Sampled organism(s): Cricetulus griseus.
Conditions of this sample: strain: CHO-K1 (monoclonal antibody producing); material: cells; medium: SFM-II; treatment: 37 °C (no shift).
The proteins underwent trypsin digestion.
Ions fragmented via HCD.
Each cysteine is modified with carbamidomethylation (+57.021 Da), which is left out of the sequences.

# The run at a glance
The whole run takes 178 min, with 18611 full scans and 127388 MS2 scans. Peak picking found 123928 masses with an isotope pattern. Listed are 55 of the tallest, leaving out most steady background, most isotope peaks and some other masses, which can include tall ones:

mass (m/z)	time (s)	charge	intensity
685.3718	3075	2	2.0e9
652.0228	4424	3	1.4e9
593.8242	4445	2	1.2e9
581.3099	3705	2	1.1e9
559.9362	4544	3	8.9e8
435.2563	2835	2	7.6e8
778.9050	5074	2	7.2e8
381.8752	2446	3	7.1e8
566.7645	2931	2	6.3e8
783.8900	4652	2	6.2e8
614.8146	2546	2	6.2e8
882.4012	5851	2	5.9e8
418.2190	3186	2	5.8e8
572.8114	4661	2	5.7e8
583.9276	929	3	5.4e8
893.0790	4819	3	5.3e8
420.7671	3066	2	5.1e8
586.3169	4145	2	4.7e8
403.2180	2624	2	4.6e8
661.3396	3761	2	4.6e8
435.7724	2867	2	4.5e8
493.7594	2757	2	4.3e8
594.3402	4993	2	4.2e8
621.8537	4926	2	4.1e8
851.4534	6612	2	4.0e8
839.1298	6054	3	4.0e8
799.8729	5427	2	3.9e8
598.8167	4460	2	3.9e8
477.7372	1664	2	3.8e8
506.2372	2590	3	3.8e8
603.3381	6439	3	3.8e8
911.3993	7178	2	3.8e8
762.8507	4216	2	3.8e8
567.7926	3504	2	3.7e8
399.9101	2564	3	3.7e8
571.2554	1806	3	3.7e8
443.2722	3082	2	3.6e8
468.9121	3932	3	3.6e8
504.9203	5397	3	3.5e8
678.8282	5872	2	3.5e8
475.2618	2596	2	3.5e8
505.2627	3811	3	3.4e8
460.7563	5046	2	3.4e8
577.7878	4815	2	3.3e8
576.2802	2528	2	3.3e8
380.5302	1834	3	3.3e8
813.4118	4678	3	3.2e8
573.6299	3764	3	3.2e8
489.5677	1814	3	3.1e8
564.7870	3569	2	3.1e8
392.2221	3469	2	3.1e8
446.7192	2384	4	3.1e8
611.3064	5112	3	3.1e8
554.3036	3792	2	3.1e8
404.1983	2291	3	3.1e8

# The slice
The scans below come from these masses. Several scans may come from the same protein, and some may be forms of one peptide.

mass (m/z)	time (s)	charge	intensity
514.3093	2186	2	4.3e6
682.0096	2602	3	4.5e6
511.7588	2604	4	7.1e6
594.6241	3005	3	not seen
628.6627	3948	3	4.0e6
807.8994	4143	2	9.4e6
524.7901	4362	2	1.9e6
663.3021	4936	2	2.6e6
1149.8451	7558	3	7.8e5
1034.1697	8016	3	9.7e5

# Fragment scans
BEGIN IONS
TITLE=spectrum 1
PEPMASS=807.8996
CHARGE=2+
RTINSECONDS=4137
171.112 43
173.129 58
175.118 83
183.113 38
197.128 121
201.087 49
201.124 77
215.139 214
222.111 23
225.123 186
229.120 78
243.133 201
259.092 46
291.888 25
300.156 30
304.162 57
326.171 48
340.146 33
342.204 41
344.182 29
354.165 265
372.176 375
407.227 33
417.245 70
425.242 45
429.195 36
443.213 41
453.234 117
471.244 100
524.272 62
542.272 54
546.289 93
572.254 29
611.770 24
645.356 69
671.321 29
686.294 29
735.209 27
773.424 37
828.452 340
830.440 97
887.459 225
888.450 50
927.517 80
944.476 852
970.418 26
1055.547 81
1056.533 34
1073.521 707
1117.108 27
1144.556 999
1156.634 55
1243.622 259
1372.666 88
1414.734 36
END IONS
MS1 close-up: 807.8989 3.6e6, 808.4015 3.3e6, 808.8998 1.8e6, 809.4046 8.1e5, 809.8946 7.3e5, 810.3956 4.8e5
Explained peaks:
171.11 → internal VA
175.12 → y1
201.09 → internal AE
201.12 → internal EV-CO
215.14 → a2
225.12 → b2-H2O
229.12 → internal EV
243.13 → b2
300.16 → internal EVA
304.16 → y2
342.20 → internal LEV
344.18 → a3
354.17 → b3-H2O
372.18 → b3
417.25 → y3
429.20 → internal EVAE
453.23 → b4-H2O
471.24 → b4
524.27 → b5-H2O
546.29 → y4
645.36 → y5
671.32 → b6
773.42 → y6
830.44 → y7
887.46 → y8
944.48 → y9
1073.52 → y10
1144.56 → y11
1243.62 → y12
1372.67 → y13
Suggested sequence: ELEVAEGGGQVELER
Confidence: secure
Protein: Hsp90 co-chaperone Cdc37 (Cdc37, A0A9J7GWX8)

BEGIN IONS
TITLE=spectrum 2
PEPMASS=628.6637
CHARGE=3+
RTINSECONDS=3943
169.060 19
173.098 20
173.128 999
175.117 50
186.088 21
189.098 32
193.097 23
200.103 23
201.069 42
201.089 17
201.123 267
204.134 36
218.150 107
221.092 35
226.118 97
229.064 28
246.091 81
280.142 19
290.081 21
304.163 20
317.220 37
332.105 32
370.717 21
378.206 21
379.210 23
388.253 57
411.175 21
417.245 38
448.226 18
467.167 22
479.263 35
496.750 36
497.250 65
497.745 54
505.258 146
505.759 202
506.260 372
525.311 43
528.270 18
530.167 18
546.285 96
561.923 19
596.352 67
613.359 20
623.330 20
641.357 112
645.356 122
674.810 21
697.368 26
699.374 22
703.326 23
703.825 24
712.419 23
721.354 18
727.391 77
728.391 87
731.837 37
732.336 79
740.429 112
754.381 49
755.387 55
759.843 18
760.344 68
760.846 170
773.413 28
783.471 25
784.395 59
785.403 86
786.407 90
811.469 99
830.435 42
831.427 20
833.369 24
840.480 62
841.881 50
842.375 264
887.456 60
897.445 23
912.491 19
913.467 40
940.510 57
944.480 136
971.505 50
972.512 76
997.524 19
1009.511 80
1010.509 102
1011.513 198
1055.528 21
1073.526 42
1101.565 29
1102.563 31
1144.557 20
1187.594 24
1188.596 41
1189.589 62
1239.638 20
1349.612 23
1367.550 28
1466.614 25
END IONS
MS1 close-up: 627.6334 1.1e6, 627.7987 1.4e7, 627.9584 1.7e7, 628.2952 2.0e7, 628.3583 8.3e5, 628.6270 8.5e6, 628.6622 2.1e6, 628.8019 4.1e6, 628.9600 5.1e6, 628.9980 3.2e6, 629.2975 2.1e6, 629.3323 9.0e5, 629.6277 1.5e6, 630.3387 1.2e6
Compared with scan 1, this peptide measures about 269.18 Da heavier. Shared peaks include scan 1's y4, y5, y6, y7, y8, y9, y10 and y11. Moved by the same mass: scan 1's b3 to 641.36 (b5 here), b4 to 740.43 (b6 here), b6 to 940.51 (b8 here).
Explained peaks:
175.12 → y1
304.16 → y2
370.72 → b6++
378.21 → y6-H2O++
417.25 → y3
528.27 → y4-H2O
546.29 → y4
641.36 → b5
645.36 → y5
740.43 → b6
773.41 → y6
783.47 → a7
811.47 → b7
830.44 → y7
887.46 → y8
940.51 → b8
944.48 → y9
997.52 → b9
1055.53 → y10-H2O
1073.53 → y10
1144.56 → y11
1239.64 → b12
Suggested sequence: LRELEVAEGGGQVELER
Confidence: secure
Protein: Hsp90 co-chaperone Cdc37 (Cdc37, A0A9J7GWX8)
Looks chimeric with: TVYGGGCSEMLMAHAVAK (3+, m/z 627.96): b2 201.12, y2 218.15, y3 317.22, y4 388.25, y5 525.31, y6 596.35, y7 727.39, y8 840.48, y11 1187.59

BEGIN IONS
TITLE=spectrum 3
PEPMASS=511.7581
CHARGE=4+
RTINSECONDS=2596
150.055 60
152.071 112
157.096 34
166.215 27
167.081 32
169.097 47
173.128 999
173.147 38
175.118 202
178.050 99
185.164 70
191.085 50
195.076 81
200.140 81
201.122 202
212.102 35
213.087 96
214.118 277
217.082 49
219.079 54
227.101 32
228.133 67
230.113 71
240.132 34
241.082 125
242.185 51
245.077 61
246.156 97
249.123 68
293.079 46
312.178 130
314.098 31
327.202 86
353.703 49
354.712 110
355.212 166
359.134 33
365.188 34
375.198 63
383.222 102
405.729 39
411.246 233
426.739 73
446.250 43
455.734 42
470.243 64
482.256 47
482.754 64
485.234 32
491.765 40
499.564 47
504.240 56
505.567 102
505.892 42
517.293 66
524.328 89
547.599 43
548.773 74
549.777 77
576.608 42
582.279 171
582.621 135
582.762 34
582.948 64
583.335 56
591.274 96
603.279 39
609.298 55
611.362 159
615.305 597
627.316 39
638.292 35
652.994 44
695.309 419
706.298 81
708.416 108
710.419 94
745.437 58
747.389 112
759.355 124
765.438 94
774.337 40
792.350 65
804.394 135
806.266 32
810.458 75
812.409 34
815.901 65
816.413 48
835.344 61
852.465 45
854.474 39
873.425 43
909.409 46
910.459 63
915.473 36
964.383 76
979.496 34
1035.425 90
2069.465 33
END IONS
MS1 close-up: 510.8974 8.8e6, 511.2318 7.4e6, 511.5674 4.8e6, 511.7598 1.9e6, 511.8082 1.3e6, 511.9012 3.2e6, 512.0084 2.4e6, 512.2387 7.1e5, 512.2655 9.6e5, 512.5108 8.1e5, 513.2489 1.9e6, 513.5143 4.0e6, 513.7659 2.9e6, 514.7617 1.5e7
Explained peaks:
173.13 → a2
175.12 → y1
201.12 → b2
246.16 → y2
327.20 → internal IVN
375.20 → y3
504.24 → y4
582.28 → y15+++
591.27 → y5
615.31 → y16+++
652.99 → y17+++
695.31 → y12++
706.30 → y6
759.36 → y13++
815.90 → y14++
835.34 → y7
964.38 → y8
1035.43 → y9
Suggested sequence: SIVNIKPEKAEEDSEEAR
Confidence: secure
Protein: Hsp90 co-chaperone Cdc37 (Cdc37, A0A9J7GWX8)

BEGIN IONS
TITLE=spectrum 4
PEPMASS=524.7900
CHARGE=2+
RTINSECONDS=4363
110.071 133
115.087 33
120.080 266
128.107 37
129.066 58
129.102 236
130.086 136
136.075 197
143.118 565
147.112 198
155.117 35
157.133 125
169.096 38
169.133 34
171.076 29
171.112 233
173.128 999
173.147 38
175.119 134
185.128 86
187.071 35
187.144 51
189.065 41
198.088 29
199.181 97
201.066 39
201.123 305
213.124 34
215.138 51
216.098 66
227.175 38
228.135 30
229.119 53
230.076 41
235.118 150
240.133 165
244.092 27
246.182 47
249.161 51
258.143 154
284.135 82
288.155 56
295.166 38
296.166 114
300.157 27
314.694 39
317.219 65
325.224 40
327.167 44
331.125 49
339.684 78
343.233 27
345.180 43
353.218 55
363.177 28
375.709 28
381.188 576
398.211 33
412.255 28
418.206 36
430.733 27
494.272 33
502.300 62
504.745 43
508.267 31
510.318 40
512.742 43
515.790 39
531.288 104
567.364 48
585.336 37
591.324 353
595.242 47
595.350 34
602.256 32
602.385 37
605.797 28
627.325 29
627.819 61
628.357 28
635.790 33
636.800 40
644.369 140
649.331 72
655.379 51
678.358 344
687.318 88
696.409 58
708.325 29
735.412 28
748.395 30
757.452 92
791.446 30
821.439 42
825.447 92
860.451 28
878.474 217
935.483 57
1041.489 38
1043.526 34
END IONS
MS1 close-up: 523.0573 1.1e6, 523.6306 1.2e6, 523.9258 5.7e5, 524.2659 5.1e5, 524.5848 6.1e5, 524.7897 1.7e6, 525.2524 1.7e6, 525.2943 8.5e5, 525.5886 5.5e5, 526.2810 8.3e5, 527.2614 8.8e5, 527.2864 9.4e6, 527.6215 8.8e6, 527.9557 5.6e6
Explained peaks:
110.07 → imm. H
129.07 → y1-H2O
143.12 → a2
171.11 → b2
240.13 → b3-H2O
258.14 → b3
284.14 → y2
288.16 → internal SLS
296.17 → y5++
339.68 → y6++
353.22 → b4-H2O
363.18 → y3-H2O
381.19 → y3
430.73 → y8-H2O++
494.27 → y4
515.79 → precursor-H2O++
591.32 → y5
678.36 → y6
791.45 → y7
860.45 → y8-H2O
878.47 → y8
Suggested sequence: GISLSPLPHQ
Confidence: secure
Protein: Large ribosomal subunit protein mL52 (Mrpl52, A0A9J7EYE8)

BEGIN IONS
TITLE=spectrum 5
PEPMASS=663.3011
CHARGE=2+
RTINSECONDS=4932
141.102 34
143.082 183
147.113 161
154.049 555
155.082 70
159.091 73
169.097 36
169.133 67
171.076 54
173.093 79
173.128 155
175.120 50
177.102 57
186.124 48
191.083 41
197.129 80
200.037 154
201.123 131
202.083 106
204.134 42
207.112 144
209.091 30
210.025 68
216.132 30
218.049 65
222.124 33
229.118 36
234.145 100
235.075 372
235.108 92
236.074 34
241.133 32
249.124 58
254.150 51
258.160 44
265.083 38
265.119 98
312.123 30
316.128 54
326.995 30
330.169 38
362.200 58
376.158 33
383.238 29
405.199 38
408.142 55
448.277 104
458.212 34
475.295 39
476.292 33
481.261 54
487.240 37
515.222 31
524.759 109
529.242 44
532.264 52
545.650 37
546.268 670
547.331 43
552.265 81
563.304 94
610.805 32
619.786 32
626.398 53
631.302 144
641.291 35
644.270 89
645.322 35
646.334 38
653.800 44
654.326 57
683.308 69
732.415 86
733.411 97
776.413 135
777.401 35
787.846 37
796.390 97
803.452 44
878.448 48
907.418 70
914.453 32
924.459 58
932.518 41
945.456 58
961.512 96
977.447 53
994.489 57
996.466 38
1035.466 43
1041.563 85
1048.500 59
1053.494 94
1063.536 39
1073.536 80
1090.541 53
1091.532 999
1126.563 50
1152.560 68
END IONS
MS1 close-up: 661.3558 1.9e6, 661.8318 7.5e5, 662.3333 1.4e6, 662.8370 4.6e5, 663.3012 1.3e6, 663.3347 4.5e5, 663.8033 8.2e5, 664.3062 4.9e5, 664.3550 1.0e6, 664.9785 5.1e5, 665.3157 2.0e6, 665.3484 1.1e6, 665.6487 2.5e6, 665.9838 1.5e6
Explained peaks:
147.11 → y1
159.09 → imm. W
171.08 → b2-CH4SO
216.13 → y2-H2O
234.15 → y2
235.08 → b2
448.28 → y4
529.24 → internal PW[Dioxidation]NV
546.27 → y9++
563.30 → y5
619.79 → y10++
631.30 → precursor-CH4SO++
644.27 → internal PW[Dioxidation]NVD
776.41 → y7
977.45 → y8-NH3
994.49 → y8
1073.54 → y9-H2O
1091.53 → y9
Suggested sequence: SM[Oxidation]PW[Dioxidation]NVDTLSK
Confidence: probable
Protein: Hsp90 co-chaperone Cdc37 (Cdc37, A0A9J7GWX8)

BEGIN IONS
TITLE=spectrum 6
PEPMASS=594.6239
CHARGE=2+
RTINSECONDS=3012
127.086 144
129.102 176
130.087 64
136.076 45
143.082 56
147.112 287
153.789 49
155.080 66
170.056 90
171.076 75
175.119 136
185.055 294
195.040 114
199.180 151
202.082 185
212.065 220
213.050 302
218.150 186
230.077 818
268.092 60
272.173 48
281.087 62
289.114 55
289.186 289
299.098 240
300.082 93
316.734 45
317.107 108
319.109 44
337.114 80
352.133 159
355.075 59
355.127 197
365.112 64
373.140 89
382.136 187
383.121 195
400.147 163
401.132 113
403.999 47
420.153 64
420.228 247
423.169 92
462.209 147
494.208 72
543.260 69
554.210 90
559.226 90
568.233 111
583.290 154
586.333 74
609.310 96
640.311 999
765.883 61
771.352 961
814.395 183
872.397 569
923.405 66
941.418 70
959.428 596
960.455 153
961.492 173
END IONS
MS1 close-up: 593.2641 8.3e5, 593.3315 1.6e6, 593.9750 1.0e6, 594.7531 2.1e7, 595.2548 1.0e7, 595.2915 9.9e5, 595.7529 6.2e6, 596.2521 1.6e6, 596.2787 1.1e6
Explained peaks: nothing assigned
Suggested sequence: unidentified
Part of the spectrum fits: DNSTMGYMAAK (2+, m/z 594.75): y1 147.11, y2 218.15, b2 230.08, y3 289.19, b3 317.11, y4 420.23, y5 583.29, y6 640.31, y7 771.35, y8 872.40, y9 959.43

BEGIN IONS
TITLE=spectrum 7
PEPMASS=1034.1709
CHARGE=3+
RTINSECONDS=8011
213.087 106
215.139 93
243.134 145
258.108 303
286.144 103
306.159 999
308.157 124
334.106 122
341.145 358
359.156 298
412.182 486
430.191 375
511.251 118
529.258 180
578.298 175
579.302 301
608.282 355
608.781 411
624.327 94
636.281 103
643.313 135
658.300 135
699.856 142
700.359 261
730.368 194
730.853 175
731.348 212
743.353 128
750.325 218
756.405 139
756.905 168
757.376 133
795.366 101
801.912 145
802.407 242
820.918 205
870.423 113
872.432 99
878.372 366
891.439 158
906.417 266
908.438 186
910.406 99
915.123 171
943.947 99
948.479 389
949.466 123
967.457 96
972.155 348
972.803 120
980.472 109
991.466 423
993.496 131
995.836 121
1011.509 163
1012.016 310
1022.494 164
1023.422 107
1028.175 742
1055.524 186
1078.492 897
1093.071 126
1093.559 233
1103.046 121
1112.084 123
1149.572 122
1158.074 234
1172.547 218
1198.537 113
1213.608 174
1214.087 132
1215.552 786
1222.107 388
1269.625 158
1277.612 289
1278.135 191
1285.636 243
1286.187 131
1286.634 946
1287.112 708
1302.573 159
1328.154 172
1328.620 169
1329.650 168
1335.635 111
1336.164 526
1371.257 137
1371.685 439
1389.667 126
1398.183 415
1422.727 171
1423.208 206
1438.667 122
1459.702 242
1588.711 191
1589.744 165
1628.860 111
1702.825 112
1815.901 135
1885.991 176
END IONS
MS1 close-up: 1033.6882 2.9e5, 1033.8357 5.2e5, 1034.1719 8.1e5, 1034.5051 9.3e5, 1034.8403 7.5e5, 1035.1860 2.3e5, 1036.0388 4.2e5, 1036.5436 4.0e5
Explained peaks: nothing assigned
Suggested sequence: none found

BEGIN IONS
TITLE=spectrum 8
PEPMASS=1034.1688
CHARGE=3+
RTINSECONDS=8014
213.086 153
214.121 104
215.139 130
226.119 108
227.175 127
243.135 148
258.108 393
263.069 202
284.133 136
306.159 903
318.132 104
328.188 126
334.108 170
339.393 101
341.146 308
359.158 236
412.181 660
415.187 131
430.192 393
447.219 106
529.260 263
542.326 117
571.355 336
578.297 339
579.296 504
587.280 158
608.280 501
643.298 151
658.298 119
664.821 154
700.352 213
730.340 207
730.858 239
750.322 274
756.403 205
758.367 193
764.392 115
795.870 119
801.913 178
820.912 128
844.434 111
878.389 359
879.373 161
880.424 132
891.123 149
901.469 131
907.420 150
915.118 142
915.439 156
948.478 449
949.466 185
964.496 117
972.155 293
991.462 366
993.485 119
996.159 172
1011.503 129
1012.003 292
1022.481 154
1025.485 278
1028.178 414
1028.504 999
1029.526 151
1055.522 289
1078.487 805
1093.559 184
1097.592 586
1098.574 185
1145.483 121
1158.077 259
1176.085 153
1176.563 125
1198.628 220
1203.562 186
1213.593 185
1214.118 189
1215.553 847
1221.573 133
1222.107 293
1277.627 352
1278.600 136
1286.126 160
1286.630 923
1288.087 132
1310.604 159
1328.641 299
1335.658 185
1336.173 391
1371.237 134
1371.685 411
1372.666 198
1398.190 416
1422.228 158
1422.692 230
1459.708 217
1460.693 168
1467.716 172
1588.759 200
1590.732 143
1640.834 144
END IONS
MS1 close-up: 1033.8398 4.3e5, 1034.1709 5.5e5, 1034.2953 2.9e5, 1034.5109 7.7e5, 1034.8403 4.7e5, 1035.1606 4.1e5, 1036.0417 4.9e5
Explained peaks: nothing assigned
Suggested sequence: unknown

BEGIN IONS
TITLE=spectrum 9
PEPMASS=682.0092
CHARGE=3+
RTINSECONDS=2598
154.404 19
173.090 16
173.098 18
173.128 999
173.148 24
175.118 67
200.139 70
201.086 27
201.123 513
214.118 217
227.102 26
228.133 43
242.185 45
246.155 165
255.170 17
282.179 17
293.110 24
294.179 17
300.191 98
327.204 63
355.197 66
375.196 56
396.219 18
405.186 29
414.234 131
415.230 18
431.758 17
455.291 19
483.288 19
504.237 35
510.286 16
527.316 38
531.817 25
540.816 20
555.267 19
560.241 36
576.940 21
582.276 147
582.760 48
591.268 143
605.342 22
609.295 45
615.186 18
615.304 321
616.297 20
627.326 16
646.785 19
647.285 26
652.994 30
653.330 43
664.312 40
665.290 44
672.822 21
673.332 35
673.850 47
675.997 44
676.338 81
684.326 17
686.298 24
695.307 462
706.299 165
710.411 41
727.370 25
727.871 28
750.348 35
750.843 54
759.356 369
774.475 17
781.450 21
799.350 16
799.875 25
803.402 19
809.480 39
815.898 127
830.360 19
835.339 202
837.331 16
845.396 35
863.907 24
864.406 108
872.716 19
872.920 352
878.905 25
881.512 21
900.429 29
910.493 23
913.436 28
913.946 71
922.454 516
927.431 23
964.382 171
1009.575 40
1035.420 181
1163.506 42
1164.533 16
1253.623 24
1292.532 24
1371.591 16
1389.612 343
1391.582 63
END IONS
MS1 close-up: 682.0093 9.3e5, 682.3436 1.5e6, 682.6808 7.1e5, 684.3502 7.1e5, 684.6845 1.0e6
Same neutral mass as scan 3, in a different charge state and at about the same time. Shared peaks include scan 3's y7, y8, y9, y12++, y13++, y14++, y16+++ and y17+++.
Explained peaks:
173.09 → internal AE-CO
173.13 → a2
175.12 → y1
200.14 → internal KA
201.09 → internal AE
201.12 → b2
214.12 → internal VN
227.10 → internal PE
228.13 → internal NI
242.19 → internal IK
246.16 → y2
282.18 → b3-H2O
300.19 → b3
327.20 → internal IVN
355.20 → internal KPE
375.20 → y3
396.22 → b4-H2O
414.23 → b4
483.29 → internal KPEK
504.24 → y4
510.29 → b5-NH3
527.32 → b5
531.82 → b10-H2O++
540.82 → b10++
591.27 → y5
605.34 → b11++
615.30 → y16+++
646.79 → y11++
647.29 → y11++ isotope
652.99 → y17+++
653.33 → y17+++ isotope
676.00 → precursor-H2O+++
676.34 → precursor-NH3+++
686.30 → y12-H2O++
695.31 → y12++
706.30 → y6
727.37 → b13++
727.87 → b13++ isotope
750.35 → y13-H2O++
750.84 → y13-NH3++
759.36 → y13++
815.90 → y14++
835.34 → y7
863.91 → y15-H2O++
864.41 → y15-NH3++
872.92 → y15++
881.51 → b8
913.44 → y16-H2O++
913.95 → y16-NH3++
922.45 → y16++
964.38 → y8
1035.42 → y9
1163.51 → y10
1371.59 → y12-H2O
1389.61 → y12
Suggested sequence: SIVNIKPEKAEEDSEEAR
Confidence: secure
Protein: Hsp90 co-chaperone Cdc37 (Cdc37, A0A9J7GWX8)

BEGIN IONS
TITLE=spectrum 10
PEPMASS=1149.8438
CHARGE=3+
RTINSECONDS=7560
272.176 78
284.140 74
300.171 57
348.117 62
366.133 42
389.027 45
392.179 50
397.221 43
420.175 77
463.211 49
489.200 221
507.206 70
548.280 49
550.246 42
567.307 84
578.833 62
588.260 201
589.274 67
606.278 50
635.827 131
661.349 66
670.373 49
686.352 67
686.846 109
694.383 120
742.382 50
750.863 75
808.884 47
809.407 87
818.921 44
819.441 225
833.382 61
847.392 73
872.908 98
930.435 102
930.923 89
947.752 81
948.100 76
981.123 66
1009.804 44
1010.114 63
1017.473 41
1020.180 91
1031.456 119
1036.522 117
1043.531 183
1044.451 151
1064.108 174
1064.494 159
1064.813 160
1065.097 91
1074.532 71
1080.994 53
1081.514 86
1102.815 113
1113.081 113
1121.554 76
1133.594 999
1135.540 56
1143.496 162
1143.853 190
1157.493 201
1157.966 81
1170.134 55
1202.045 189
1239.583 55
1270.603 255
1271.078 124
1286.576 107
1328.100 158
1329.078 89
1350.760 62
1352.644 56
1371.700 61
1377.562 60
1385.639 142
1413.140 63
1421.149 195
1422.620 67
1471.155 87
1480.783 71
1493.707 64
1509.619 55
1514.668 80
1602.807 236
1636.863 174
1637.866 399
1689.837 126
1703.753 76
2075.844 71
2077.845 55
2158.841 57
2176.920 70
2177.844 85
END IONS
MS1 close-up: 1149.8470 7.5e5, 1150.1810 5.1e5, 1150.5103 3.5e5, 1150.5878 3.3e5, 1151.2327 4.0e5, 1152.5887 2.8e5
Explained peaks:
567.31 → y10++
635.83 → y11++
686.35 → y12++
694.38 → y6
750.86 → y13++
809.41 → y7
872.91 → y15++
930.44 → y16++
1031.46 → y18++
1036.52 → y9
1080.99 → y19++
1133.59 → y10
1143.85 → precursor-H2O+++
1157.97 → b19++
1202.05 → y21++
1270.60 → y22++
1328.10 → y23++
1371.70 → y12
1377.56 → b23++
1421.15 → y24++
2177.84 → b18
Suggested sequence: [Carbamyl]-VDYSVWDHIEVSDDEDETHPNIDTASLFR
Confidence: uncertain
Protein: Hsp90 co-chaperone Cdc37 (Cdc37, A0A9J7GWX8), if the peptide is right

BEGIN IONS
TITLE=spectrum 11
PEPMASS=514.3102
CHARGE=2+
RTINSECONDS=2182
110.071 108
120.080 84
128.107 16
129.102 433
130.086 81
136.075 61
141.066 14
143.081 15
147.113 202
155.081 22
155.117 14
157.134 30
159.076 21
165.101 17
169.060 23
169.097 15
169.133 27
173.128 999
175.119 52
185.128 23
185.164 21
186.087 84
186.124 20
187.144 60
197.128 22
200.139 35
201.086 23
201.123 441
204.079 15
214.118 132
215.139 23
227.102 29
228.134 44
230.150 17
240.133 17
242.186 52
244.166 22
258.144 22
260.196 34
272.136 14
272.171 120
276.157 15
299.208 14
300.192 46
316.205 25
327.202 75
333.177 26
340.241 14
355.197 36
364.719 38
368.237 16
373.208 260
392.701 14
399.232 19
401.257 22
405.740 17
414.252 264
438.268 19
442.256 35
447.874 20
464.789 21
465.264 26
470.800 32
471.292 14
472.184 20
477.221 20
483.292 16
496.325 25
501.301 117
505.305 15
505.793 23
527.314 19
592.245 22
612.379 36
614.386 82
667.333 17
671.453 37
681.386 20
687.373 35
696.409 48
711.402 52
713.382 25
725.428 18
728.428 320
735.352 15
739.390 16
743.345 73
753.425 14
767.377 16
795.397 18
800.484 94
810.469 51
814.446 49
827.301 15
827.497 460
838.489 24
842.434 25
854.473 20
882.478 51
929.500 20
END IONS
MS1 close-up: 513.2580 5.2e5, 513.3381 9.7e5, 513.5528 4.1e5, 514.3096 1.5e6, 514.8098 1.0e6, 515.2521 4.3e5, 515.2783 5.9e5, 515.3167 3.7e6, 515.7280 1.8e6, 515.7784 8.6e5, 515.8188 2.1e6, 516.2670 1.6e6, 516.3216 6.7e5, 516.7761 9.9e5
Relative to scan 9, the neutral mass is about 1016.40 Da lighter. Recurring here: that scan's b2, b3 and b5. Moved by the same mass, divided by the ion's charge: scan 9's y12 to 373.21 (y3 here), y15++ to 364.72 (y6++ here), y16++ to 414.25 (y7++ here).
Explained peaks:
129.10 → y1-H2O
130.09 → y1-NH3
147.11 → y1
173.13 → a2
186.12 → internal VN-CO
200.14 → internal NI-CO
201.12 → b2
214.12 → internal VN
227.10 → internal PE
228.13 → internal NI
242.19 → internal IK
258.14 → y2-H2O
276.16 → y2
300.19 → b3
327.20 → internal IVN
355.20 → y3-H2O
364.72 → y6++
373.21 → y3
405.74 → y7-NH3++
414.25 → y7++
470.80 → y8++
483.29 → y4-H2O
501.30 → y4
505.31 → precursor-H2O++
505.79 → precursor-NH3++
527.31 → b5
614.39 → y5
711.40 → y6-NH3
728.43 → y6
810.47 → y7-NH3
827.50 → y7
Suggested sequence: SIVNIKPEK
Confidence: secure
Protein: Hsp90 co-chaperone Cdc37 (Cdc37, A0A9J7GWX8)

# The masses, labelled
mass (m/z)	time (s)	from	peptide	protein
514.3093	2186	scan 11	SIVNIKPEK	Cdc37
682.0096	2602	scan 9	SIVNIKPEKAEEDSEEAR	Cdc37
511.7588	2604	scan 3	SIVNIKPEKAEEDSEEAR	Cdc37
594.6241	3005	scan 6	unknown	-
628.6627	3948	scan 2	LRELEVAEGGGQVELER	Cdc37
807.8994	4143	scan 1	ELEVAEGGGQVELER	Cdc37
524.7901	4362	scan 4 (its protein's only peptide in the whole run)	GISLSPLPHQ	Mrpl52 (rests on one peptide)
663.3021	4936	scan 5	SM[Oxidation]PW[Dioxidation]NVDTLSK	Cdc37
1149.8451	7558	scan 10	[Carbamyl]-VDYSVWDHIEVSDDEDETHPNIDTASLFR (uncertain)	Cdc37, if the peptide is right
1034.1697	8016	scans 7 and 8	unknown	-

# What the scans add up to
- Scans 1, 2, 3, 5, 9 and 11: 5 peptides of Hsp90 co-chaperone Cdc37 (Cdc37, A0A9J7GWX8). These scans cover residues 68-84, 112-122 and 177-194 of its 428 residues. Scan 10 may belong here too.